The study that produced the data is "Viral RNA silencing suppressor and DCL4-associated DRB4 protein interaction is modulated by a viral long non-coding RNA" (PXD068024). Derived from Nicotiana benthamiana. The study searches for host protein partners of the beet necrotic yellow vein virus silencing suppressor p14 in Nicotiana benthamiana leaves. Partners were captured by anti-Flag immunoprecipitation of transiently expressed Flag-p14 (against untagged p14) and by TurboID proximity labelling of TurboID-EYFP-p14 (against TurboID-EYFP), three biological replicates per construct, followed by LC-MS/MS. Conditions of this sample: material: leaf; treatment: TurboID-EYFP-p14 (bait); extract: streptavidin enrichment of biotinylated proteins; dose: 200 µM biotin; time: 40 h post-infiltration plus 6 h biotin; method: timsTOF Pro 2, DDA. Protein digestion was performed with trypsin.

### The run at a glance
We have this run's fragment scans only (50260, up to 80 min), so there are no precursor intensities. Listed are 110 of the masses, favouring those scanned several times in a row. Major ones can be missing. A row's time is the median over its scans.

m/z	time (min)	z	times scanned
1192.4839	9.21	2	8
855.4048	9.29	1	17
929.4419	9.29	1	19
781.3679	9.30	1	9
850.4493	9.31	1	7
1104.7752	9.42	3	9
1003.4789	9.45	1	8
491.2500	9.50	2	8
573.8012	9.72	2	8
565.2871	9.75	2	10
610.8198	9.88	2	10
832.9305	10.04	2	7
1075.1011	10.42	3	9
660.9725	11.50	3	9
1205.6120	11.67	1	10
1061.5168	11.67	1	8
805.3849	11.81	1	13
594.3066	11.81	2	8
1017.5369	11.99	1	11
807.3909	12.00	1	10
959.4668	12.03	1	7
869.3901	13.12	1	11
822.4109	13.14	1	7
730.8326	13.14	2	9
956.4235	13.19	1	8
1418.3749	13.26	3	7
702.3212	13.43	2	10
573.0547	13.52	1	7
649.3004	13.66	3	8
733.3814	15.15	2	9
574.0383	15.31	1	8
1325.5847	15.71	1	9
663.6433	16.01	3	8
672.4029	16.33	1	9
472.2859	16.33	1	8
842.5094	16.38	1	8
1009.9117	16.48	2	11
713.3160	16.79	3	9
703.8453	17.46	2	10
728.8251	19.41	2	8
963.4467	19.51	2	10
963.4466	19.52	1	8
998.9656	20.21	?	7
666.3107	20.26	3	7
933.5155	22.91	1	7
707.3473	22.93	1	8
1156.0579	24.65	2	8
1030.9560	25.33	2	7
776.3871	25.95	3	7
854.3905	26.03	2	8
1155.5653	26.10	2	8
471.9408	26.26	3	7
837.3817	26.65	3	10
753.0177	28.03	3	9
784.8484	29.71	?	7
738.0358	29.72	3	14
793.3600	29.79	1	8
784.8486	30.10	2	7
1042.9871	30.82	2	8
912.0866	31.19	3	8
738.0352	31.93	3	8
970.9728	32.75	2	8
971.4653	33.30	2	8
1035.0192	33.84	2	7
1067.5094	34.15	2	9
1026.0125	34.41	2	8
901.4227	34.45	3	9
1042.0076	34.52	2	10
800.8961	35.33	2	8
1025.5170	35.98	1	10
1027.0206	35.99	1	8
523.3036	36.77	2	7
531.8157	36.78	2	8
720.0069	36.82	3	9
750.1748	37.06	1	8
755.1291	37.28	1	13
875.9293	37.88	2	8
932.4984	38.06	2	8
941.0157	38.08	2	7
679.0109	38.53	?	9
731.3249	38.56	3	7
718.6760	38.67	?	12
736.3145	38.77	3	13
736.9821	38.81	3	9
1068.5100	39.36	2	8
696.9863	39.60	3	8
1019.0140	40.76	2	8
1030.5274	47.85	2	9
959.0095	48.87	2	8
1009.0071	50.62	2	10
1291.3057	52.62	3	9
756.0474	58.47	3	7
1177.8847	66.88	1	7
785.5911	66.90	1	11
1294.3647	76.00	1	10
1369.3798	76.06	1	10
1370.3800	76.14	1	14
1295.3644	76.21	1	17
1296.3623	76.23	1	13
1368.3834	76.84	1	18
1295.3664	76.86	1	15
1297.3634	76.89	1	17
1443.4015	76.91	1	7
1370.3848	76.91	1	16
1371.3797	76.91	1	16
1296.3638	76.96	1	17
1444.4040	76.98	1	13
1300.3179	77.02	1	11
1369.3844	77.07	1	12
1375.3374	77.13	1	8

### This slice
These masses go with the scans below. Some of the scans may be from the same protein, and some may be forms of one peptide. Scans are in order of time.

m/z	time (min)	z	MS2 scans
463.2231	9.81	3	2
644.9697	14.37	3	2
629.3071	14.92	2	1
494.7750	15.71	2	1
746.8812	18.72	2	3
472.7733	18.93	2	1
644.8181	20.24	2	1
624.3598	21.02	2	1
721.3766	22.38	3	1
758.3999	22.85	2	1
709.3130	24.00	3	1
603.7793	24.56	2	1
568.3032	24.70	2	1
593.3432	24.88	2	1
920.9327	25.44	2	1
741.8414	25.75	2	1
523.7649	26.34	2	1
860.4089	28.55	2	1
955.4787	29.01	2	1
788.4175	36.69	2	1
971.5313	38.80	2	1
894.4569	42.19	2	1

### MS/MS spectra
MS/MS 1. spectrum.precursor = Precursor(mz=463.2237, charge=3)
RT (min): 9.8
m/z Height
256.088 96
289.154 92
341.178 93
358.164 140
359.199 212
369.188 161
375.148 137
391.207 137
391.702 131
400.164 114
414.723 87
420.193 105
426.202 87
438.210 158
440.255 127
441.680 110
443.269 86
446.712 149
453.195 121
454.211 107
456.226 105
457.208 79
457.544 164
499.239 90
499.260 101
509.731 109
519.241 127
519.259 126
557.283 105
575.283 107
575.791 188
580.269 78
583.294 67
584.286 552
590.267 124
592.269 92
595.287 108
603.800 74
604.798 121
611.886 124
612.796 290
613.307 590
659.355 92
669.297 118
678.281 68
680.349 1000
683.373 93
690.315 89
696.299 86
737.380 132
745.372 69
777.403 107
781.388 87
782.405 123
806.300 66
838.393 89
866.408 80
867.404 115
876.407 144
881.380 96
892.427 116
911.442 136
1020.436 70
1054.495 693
Marked peaks: y6+ 680.35, y10+ 1054.50, y11++ 584.29, y12++ 612.80, y3+ 359.20, prec-NH3+++ 457.54, y8-H2O++ 446.71, int GSET 375.15, y7++ 391.21, y10-NH3++ 519.24, y8-H2O+ 892.43, y11-H2O++ 575.28, y9++ 499.24, b7-H2O+ 690.32, y7+ 781.39, y12-H2O++ 603.80, y5+ 583.29
Peptide: YGLGSETPSHPSR - very high, 99%

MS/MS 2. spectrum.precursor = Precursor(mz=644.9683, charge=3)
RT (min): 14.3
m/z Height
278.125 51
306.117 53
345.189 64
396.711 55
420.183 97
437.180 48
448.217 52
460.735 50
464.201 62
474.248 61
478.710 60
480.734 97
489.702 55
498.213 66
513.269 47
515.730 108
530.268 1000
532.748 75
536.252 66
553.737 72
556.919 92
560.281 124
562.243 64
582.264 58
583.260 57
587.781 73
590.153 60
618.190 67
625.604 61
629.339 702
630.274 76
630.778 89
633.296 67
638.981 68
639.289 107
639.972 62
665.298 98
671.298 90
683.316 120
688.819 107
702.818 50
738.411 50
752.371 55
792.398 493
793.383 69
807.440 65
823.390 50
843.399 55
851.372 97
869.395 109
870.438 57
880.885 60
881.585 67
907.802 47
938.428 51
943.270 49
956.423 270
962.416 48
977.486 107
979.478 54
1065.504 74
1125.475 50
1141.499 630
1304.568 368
Marked peaks: y8-H2O+ 956.42, prec-NH3+++ 639.29, y8-H2O++ 478.71, y15++ 823.39
Peptide: EGTSARRSGGGVM(ox)EGFYR - very low, 25% / GQEQIMADVSAPEQWDK picked at isotope +1 - very low, 20%

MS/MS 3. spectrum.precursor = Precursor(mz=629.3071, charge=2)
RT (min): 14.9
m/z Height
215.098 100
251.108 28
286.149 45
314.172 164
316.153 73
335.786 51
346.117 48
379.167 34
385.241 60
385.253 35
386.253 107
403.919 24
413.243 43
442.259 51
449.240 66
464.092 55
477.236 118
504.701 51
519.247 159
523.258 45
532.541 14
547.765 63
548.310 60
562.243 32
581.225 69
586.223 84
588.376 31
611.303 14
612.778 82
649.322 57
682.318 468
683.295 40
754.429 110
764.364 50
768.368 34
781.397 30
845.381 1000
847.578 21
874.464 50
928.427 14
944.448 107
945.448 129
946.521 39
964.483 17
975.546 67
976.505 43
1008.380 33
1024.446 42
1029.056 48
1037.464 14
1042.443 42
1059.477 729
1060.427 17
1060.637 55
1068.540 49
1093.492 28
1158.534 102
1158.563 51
Marked peaks: y6+ 845.38, y8+ 1059.48, y5+ 682.32, b3+ 314.17, int VDVY 477.24, y7+ 944.45, y2-NH3+ 286.15, b4+ 413.24, y8-NH3+ 1042.44
Peptide: VVDVYYDTQR - very high, 99%

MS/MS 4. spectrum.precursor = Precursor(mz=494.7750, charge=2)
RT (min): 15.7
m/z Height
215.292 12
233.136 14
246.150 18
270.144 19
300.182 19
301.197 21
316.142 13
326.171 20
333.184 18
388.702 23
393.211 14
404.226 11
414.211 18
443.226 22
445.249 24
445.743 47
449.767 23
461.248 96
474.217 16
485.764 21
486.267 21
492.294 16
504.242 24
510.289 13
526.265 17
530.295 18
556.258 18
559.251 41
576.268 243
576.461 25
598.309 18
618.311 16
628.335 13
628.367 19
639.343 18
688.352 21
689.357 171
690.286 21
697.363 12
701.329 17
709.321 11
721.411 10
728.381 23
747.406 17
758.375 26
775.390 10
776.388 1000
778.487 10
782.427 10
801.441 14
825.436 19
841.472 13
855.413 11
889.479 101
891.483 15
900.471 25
Marked peaks: y8+ 776.39, y6+ 576.27, y7+ 689.36, y9+ 889.48, y5+ 461.25, y6-NH3+ 559.25, y8-H2O+ 758.38, y9++ 445.25, y8++ 388.70, prec-NH3++ 486.27, prec-H2O++ 485.76, y3+ 333.18, b5-H2O+ 510.29, y4+ 404.23
Peptide: VLSLDGASAR - very high, 99%

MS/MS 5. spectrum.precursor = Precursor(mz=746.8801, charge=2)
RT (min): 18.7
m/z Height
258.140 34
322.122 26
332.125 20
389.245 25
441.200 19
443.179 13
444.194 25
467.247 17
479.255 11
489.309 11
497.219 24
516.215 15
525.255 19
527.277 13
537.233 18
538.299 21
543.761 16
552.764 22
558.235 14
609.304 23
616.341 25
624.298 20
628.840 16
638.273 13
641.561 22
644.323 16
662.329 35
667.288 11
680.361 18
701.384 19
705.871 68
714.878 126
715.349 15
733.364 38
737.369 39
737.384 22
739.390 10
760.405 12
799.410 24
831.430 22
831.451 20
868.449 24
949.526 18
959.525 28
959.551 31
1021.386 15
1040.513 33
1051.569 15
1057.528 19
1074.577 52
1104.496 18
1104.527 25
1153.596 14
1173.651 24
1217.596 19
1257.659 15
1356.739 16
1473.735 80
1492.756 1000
Marked peaks: y9+ 1074.58, b7+ 733.36, b6+ 662.33, y2-H2O+ 258.14, y8+ 959.55, y3+ 389.25, b10+ 1104.53, y10+ 1173.65, b11++ 609.30, b10++ 552.76, y7+ 831.45, b11+ 1217.60, y9-NH3+ 1057.53, b10-H2O++ 543.76, b6-H2O+ 644.32, y11-H2O++ 628.84, b7-H2O+ 715.35, b5-H2O+ 516.22, y11-NH3+ 1257.66, y6+ 760.41
Peptide: M(ox)ATVDKAEELLEK - very high, 99%

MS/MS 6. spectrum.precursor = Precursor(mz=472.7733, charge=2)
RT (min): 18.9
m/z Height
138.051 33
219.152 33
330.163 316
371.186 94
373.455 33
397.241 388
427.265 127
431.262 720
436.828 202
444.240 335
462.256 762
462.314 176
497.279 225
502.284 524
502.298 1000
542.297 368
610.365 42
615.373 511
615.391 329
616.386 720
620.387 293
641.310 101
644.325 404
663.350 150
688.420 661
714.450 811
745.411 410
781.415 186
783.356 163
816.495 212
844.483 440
Marked peaks: y6+ 502.30, y8+ 714.45, y5+ 431.26, y7+ 615.39, b3+ 330.16
Peptide: ETVLALGGGK - high, 90%

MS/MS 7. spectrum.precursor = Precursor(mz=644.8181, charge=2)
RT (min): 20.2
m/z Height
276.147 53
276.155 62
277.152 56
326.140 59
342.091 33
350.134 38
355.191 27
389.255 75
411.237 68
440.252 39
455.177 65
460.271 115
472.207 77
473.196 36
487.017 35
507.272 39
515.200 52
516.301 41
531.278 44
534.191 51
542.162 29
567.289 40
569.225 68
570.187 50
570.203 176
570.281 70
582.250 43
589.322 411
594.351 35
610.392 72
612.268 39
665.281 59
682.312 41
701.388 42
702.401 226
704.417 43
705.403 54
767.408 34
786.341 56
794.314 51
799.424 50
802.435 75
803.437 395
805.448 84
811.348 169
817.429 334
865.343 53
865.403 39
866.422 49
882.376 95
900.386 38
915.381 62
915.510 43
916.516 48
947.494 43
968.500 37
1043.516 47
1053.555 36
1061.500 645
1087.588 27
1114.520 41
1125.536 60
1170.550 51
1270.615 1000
Marked peaks: y9+ 1061.50, y5+ 589.32, y7+ 817.43, y6+ 702.40, b5-NH3+ 570.20, b7-H2O+ 811.35, y4+ 460.27, b8-H2O+ 882.38, b4+ 472.21, b5-H2O+ 569.23, b4-NH3+ 455.18, y2+ 276.16, b3-NH3+ 326.14, y7-H2O+ 799.42, b6-H2O+ 682.31, b8+ 900.39
Peptide: QVDEDLEALEK - very high, 99%

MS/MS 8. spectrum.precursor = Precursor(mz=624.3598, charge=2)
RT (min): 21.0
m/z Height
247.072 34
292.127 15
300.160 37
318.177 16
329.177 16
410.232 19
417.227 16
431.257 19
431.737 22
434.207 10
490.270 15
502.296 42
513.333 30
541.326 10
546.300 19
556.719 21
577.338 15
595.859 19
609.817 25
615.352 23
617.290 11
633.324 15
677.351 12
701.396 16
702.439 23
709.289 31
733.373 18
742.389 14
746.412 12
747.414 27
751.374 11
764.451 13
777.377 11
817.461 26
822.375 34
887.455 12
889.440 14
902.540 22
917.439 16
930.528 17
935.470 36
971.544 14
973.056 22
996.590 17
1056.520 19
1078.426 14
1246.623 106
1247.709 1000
Compared with scan 6, the neutral mass is about 303.17 Da heavier. Shared peaks include that scan's y5+ and y6+. Shifted by that mass: that scan's b3+ to 633.32 (b5+ here).
Marked peaks: y6+ 502.30, b7+ 817.46, prec-H2O++ 615.35, a8+ 902.54, y5+ 431.26, b8+ 930.53, y4+ 318.18, b5+ 633.32, b6+ 746.41
Peptide: FRETVLALGGGK - high, 90%

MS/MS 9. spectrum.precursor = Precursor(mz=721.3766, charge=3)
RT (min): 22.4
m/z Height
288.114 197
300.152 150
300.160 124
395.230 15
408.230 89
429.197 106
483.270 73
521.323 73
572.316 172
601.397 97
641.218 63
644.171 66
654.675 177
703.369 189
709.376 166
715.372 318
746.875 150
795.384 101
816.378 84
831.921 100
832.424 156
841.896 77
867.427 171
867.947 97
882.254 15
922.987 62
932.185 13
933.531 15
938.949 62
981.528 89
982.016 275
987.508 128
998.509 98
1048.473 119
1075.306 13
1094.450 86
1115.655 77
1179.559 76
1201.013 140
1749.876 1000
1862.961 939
Marked peaks: y15+ 1749.88, y16+ 1862.96, prec-H2O+++ 715.37, y14++ iso1 832.42, b3+ 300.15, y12++ 746.88, int ALED 429.20, y14++ 831.92, y3+ 408.23, y17++ 981.53, y9+ 1179.56, y16-H2O++ 922.99, b4-H2O+ 395.23
Peptide: EAVLSGIALEDDKREQFNK - high, 90%

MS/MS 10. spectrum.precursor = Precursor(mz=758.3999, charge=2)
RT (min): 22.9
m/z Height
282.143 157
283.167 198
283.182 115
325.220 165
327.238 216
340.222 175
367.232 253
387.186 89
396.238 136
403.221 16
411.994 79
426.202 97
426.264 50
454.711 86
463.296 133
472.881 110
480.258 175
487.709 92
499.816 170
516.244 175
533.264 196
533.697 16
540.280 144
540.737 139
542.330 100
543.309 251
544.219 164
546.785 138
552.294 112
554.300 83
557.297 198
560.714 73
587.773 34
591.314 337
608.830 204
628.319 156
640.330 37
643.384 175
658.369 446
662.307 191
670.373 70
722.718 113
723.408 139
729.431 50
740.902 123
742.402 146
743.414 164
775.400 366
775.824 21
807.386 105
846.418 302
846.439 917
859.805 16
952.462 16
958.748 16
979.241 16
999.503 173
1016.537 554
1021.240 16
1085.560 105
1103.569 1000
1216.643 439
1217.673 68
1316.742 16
Relative to scan 9, the neutral mass is about 646.32 Da lighter. Moved by the same mass, divided by the ion's charge: that scan's y15+ to 1103.57 (y10+ here), y16+ to 1216.64 (y11+ here), y17++ to 658.37 (y12++ here).
Marked peaks: y10+ 1103.57, y7+ 846.44, y9+ 1016.54, y12++ 658.37, y11+ 1216.64, y6+ 775.40, y11++ 608.83, b6+ 557.30, y4+ 533.26, y5+ 662.31, y8++ 480.26, y4-NH3+ 516.24, y9-NH3+ 999.50, b3-H2O+ 282.14, b8-H2O+ 723.41, y10++ 552.29, y10-H2O+ 1085.56, b7+ 670.37
Peptide: EAVLSGIALEDDKR - very high, 99%

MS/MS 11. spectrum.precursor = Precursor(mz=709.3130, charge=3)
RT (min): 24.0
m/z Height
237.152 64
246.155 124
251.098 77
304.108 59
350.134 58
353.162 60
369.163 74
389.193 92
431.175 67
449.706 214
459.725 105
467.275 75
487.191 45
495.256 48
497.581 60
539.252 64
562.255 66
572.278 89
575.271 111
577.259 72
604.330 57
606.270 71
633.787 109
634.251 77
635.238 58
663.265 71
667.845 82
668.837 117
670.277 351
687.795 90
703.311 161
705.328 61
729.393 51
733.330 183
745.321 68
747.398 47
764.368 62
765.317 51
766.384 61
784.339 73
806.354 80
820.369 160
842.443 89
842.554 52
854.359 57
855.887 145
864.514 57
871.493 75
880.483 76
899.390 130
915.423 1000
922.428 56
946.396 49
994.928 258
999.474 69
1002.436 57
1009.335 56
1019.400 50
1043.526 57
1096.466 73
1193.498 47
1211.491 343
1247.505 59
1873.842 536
Marked peaks: y8+ 915.42, y16+ 1873.84, int PRDADD 670.28, b10+ 1211.49, y17++ 994.93, y8-NH3++ 449.71, b6+ 733.33, prec-H2O+++ 703.31, y14++ 820.37, y15++ 855.89, y2+ 246.16, b5+ 634.25, b9+ 1096.47, a6+ 705.33, y11-NH3+ 1247.51, int DYA 350.13, b10-H2O+ 1193.50, b4+ 487.19
Peptide: HDYAFVEFSDPRDADDAR - very high, 99%

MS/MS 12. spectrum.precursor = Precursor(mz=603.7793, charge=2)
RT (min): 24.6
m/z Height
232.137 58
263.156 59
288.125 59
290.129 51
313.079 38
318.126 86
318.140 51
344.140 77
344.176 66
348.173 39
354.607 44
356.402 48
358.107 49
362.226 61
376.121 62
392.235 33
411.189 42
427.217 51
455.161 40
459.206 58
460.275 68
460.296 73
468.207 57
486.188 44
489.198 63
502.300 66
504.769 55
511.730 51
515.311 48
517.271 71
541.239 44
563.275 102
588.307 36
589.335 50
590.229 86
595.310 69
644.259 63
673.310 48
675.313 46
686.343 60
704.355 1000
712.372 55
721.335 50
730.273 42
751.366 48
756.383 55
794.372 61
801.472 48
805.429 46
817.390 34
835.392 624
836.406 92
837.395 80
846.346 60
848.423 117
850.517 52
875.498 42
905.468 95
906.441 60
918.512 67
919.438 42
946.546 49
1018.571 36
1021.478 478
Marked peaks: y6+ 704.36, y7+ 835.39, y8+ 1021.48, int WM 318.13, y4+ 460.30, y6-H2O+ 686.34, b8+ 846.35, y5+ 589.34, y7-H2O+ 817.39
Peptide: GGAWMDEVVSR - very high, 99%

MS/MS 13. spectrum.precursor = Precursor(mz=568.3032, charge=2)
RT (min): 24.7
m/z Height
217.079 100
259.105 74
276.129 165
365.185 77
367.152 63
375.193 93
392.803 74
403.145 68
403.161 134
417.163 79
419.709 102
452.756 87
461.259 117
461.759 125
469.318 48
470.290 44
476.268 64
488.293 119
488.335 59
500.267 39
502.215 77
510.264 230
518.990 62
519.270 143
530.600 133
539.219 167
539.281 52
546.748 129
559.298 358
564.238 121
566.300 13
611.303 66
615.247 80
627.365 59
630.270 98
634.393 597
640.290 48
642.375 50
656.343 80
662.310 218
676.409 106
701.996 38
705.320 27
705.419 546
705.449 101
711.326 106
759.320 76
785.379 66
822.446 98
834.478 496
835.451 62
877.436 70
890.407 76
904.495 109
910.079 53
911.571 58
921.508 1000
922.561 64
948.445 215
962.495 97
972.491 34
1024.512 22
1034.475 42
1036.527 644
Marked peaks: y8+ 921.51, y9+ 1036.53, y5+ 634.39, y6+ 705.42, y7+ 834.48, prec-H2O++ 559.30, y9-NH3++ 510.26, y8++ iso1 461.76, y8++ 461.26, y8-NH3+ 904.50, b5+ 502.22, b7-H2O+ 759.32, int DSEA 403.15, y4-NH3+ 470.29
Peptide: VDSEAFQVLK - very high, 99%

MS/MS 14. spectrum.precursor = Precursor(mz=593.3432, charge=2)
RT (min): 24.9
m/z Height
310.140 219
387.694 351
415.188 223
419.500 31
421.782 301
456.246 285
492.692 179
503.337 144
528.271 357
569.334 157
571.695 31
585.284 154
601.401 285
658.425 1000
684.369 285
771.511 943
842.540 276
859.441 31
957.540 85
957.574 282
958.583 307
Marked peaks: y6+ 658.43, y7+ 771.51, b5+ 528.27, y9+ iso1 958.58, y8++ 421.78, y5+ 601.40, b7+ 684.37, y9+ 957.57, y8+ 842.54, b4+ 415.19, b6+ 585.28
Peptide: DIDALGVLNKK - very high, 99%

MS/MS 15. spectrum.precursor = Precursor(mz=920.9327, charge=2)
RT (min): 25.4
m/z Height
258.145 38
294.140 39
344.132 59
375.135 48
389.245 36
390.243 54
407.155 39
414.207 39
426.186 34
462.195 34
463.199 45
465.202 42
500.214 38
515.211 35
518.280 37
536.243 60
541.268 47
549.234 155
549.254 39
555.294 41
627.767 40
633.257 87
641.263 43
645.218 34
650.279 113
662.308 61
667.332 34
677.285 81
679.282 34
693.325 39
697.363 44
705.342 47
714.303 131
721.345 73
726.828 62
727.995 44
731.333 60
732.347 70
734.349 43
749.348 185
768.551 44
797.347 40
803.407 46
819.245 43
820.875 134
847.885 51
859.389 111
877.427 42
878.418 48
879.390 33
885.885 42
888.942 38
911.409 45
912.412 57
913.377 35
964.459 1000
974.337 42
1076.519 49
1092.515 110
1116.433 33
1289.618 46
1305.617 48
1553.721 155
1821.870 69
Marked peaks: y8+ 964.46, b7+ 749.35, y13+ 1553.72, y14++ 820.88, b6+ 650.28, b8-H2O+ 859.39, y9+ 1092.52, b6-NH3+ 633.26, y12++ 726.83, b7-H2O+ 731.33, b5+ 536.24, prec-NH3++ 912.41, y11+ 1305.62, y15++ 877.43, y2-H2O+ 258.15, y4+ 518.28, y3+ 389.25
Peptide: SISTM(ox)NVQPSFDELEK - very high, 99%

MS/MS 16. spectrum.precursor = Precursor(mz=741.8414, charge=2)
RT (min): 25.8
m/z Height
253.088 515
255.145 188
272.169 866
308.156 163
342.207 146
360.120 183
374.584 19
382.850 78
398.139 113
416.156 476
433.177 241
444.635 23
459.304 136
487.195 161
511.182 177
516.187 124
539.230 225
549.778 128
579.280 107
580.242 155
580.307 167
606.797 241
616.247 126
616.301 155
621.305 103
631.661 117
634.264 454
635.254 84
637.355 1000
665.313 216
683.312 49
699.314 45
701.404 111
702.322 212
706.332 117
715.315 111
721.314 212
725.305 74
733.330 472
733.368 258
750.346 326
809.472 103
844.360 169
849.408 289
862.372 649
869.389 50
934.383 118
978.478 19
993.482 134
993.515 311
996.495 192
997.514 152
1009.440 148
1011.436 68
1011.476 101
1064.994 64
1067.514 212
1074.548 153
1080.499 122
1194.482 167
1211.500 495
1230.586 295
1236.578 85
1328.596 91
Against scan 11, this peptide measures about 643.25 Da lighter. The peaks in common include that scan's b4+, b5+, b6+ and b10+. Moved by the same mass: that scan's y8+ to 272.17 (y2+ here), y16+ to 1230.59 (y10+ here).
Marked peaks: y2+ 272.17, b7+ 862.37, b10+ 1211.50, b3+ 416.16, b6+ 733.33, b5+ 634.26, y6+ 750.35, y10+ 1230.59, y7+ 849.41, y10-H2O++ 606.80, y9+ 1067.51, y8+ 996.50, y2-NH3+ 255.15, b7-H2O+ 844.36, b4+ 487.20, b8+ 1009.44, b5-H2O+ 616.25, b3-H2O+ 398.14, b6-H2O+ 715.32, y5+ 621.31, y11-NH3+ 1328.60, y8-H2O+ 978.48
Peptide: HDYAFVEFSDPR - very high, 99%

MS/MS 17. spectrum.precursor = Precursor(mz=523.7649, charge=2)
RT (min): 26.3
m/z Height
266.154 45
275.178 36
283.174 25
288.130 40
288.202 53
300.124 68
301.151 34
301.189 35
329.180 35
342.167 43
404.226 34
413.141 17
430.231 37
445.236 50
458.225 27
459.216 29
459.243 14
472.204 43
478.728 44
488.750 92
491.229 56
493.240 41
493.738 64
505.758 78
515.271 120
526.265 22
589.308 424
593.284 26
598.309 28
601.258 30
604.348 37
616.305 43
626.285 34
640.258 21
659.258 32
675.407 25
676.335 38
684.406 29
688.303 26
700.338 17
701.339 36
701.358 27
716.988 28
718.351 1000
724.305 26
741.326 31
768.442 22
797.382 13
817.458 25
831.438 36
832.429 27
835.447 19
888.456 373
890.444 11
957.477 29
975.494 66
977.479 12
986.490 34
Marked peaks: y5+ 718.35, y4+ 589.31, y7+ 888.46, y8+ 975.49, y2+ 288.20, a5+ 430.23, y6+ 831.44, a4+ 301.19, b4+ 329.18, b6-H2O+ 626.29, b7-H2O+ 741.33, y8-H2O+ 957.48, b5+ 458.23, y5-H2O+ 700.34
Peptide: ASGIEWDLR - very high, 99%

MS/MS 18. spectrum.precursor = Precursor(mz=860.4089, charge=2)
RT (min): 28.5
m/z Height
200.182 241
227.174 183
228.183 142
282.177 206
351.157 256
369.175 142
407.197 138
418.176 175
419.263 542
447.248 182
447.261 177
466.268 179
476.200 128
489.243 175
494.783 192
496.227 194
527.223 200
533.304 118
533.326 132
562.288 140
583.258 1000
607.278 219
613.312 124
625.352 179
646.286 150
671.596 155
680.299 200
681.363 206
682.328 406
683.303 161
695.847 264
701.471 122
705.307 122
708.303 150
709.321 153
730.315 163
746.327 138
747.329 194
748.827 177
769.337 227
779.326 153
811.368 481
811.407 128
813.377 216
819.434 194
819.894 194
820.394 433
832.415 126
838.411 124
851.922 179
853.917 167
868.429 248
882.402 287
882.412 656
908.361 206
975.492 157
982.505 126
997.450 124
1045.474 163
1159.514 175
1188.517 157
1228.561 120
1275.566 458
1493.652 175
Marked peaks: y5+ 583.26, a4+ 419.26, y7+ 811.37, b7-H2O+ 820.39, y6+ 682.33, y8+ 882.40, y4+ 496.23, y13++ 747.33, b2+ 227.17, b4+ 447.26, y10+ 1159.51, y13+ 1493.65, y9+ 1045.47, b7+ 838.41
Peptide: LLGYNNYAEVSMAM(ox)K - moderate, 70% / LLGYNNYAEVSM(ox)AMK - very low, 30%

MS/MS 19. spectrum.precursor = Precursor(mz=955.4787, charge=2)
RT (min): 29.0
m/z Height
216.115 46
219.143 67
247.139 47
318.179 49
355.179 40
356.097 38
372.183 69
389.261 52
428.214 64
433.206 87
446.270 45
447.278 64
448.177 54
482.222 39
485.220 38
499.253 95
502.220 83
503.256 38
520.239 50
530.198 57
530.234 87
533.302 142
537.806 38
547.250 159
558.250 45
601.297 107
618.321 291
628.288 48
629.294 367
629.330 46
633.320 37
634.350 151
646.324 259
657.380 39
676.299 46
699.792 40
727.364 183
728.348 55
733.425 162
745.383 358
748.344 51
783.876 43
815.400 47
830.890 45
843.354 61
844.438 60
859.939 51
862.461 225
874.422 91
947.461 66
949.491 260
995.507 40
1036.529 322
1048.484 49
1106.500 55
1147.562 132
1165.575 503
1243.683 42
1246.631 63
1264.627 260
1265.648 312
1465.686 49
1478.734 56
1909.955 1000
Marked peaks: y11+ 1165.58, b6-NH3+ 629.29, b7+ 745.38, y10+ 1036.53, a6+ 618.32, y12+ 1264.63, y9+ 949.49, b6+ 646.32, y8+ 862.46, b7-H2O+ 727.36, y7+ 733.43, b5+ 547.25, y6+ 634.35, y5+ 533.30, y11-H2O+ 1147.56, b8+ 874.42, b4+ 433.21, int DNVV 428.21, y12-H2O+ 1246.63, y8-H2O+ 844.44, b7-NH3+ 728.35, b3+ 318.18, b10+ 1048.48, y4+ 446.27
Peptide: VFADNVVESSEVTSGLTR - very high, 99%

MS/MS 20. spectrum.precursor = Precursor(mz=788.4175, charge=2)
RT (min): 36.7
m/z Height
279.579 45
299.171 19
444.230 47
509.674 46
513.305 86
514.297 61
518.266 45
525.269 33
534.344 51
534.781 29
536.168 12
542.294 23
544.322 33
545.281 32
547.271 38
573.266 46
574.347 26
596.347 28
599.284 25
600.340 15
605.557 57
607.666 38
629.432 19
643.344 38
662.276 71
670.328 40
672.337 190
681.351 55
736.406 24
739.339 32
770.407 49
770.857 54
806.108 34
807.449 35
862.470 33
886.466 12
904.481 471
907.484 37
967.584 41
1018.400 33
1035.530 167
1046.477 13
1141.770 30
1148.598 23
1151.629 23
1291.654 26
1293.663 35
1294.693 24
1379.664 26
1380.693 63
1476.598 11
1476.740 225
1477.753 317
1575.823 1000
Marked peaks: prec+ 1575.82, y8+ 904.48, y14+ iso1 1477.75, y14+ 1476.74, b7+ 672.34, y9+ 1035.53, y13-H2O++ 681.35, y4+ 534.34, y8-NH3++ 444.23, int PSSGLM 573.27, y9++ 518.27, y7+ 807.45, y6+ 736.41, y10+ 1148.60, y8-H2O+ 886.47
Peptide: VPSSGLMPASDVFIR - very high, 99%

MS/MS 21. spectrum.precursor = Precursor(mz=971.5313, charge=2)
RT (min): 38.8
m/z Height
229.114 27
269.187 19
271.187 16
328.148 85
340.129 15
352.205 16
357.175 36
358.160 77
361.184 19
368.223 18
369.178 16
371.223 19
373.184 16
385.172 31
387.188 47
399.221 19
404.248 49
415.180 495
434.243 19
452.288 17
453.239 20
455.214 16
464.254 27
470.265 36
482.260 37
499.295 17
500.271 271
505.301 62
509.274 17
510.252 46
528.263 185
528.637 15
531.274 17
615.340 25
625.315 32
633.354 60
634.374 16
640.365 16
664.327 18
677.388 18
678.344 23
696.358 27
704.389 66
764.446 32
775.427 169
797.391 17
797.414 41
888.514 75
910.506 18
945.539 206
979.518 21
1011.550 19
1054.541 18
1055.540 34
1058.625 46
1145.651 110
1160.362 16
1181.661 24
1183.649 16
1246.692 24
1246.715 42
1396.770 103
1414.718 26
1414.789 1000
Marked peaks: y15+ 1414.79, b4+ 415.18, a5+ 500.27, y10+ 945.54, b5+ 528.26, y8+ 775.43, y12+ 1145.65, y15-H2O+ 1396.77, b3+ 358.16, y9+ 888.51, y7+ 704.39, y5+ 505.30, y6+ 633.35, y4+ 404.25, a4+ 387.19, y11+ 1058.63, b5-H2O+ 510.25, b8+ 797.41, int PATS 357.18, y16++ 764.45, b6+ 625.32, b2+ 229.11, b7+ 696.36, y6-H2O+ 615.34, y13+ 1246.69, b7-H2O+ 678.34, b10-H2O+ 979.52, b11+ 1054.54
Peptide: DIEGLPATSLGLAAQTAVSK - very high, 99%

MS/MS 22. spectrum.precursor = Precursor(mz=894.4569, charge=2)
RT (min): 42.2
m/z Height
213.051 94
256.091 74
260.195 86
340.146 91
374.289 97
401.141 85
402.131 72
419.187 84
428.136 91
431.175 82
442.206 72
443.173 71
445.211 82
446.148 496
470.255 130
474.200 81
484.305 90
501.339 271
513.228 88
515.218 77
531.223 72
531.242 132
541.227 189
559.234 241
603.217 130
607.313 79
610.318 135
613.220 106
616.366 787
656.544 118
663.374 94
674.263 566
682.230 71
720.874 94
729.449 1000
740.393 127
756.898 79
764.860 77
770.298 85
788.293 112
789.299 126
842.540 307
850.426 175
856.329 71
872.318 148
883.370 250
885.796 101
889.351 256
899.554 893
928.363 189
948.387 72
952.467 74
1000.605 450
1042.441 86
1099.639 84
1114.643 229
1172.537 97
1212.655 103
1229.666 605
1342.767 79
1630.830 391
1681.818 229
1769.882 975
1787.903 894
Marked peaks: y6+ 729.45, prec+ 1787.90, y8+ 899.55, y5+ 616.37, y11+ 1229.67, b7+ 674.26, b5+ 446.15, y9+ 1000.61, y7+ 842.54, y4+ 501.34, b9+ 889.35, b6+ 559.23, y10+ 1114.64, b6-H2O+ 541.23, b10-H2O+ 928.36, y16-NH3++ 850.43, b9-NH3+ 872.32, a6+ 531.24, b8+ 788.29, y11-NH3+ 1212.66, b12+ 1172.54, y12-NH3++ 663.37, y13-NH3++ 720.87, b5-H2O+ 428.14, y4-NH3+ 484.31, y2+ 260.20, b11-NH3+ 1042.44, b8-H2O+ 770.30, y12+ 1342.77, b3-H2O+ 256.09
Peptide: ASDGDLDNTGIIDQILK - very high, 99%

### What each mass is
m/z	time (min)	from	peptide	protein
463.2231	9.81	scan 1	YGLGSETPSHPSR	Transcription elongation factor SPT5 (A0A1U7XCU5)
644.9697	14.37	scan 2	EGTSARRSGGGVM(ox)EGFYR (only a guess)	-
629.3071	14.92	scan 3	VVDVYYDTQR	Transcription elongation factor SPT5 (A0A1U7XCU5)
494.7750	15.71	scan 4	VLSLDGASAR	Cytosolic oligopeptidase A (A0AC58T090)
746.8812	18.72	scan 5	M(ox)ATVDKAEELLEK	Cytosolic oligopeptidase A (A0AC58T090)
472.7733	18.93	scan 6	ETVLALGGGK	Cytosolic oligopeptidase A (A0AC58T090)
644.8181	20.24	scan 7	QVDEDLEALEK	Cytosolic oligopeptidase A (A0AC58T090)
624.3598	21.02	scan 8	FRETVLALGGGK	Cytosolic oligopeptidase A (A0AC58T090)
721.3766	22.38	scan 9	EAVLSGIALEDDKREQFNK	Cytosolic oligopeptidase A (A0AC58T090)
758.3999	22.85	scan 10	EAVLSGIALEDDKR	Cytosolic oligopeptidase A (A0AC58T090)
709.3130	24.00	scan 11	HDYAFVEFSDPRDADDAR	Serine/arginine-rich splicing factor RS2Z33-like isoform X1 (A0A1U7VJA2)
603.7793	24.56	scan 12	GGAWMDEVVSR	Cytosolic oligopeptidase A (A0AC58T090)
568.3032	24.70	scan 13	VDSEAFQVLK	Transcription elongation factor SPT5 (A0A1U7XCU5)
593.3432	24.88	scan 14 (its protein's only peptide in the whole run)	DIDALGVLNKK	Nuclear matrix constituent protein 1-like (A0AC58TPJ9) (rests on one peptide)
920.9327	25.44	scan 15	SISTM(ox)NVQPSFDELEK	Transcription elongation factor SPT5 (A0A1U7XCU5)
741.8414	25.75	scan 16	HDYAFVEFSDPR	Serine/arginine-rich splicing factor RS2Z33-like isoform X1 (A0A1U7VJA2)
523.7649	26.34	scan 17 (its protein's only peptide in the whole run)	ASGIEWDLR	ndhH (rests on one peptide)
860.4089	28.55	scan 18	LLGYNNYAEVSMAM(ox)K (site uncertain)	Cytosolic oligopeptidase A (A0AC58T090)
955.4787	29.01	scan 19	VFADNVVESSEVTSGLTR	Transcription elongation factor SPT5 (A0A1U7XCU5)
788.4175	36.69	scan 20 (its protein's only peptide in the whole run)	VPSSGLMPASDVFIR	ATP-dependent Clp protease proteolytic subunit (A0A1U7X7K8) (rests on one peptide)
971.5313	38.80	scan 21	DIEGLPATSLGLAAQTAVSK	Cytosolic oligopeptidase A (A0AC58T090)
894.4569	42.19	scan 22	ASDGDLDNTGIIDQILK	Cytosolic oligopeptidase A (A0AC58T090)

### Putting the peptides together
- Scans 1, 3, 13, 15 and 19: 5 peptides of Transcription elongation factor SPT5 (LOC104237435, A0A1U7XCU5, Nicotiana sylvestris). These scans cover residues 290-299, 379-394, 514-531, 554-563 and 766-778 of its 1036 residues.
- Scans 4, 5, 6, 7, 8, 9, 10, 12, 18, 21 and 22: 11 peptides of Cytosolic oligopeptidase A (LOC107792416, A0AC58T090, Nicotiana tabacum). These scans cover residues 174-184, 277-295, 327-346, 391-407, 415-442, 565-575, 578-587 and 795-806 of its 838 residues.
- Scans 11 and 16: 2 peptides of Serine/arginine-rich splicing factor RS2Z33-like isoform X1 (LOC104216605, A0A1U7VJA2, Nicotiana sylvestris). These scans cover residues 45-62 of its 319 residues.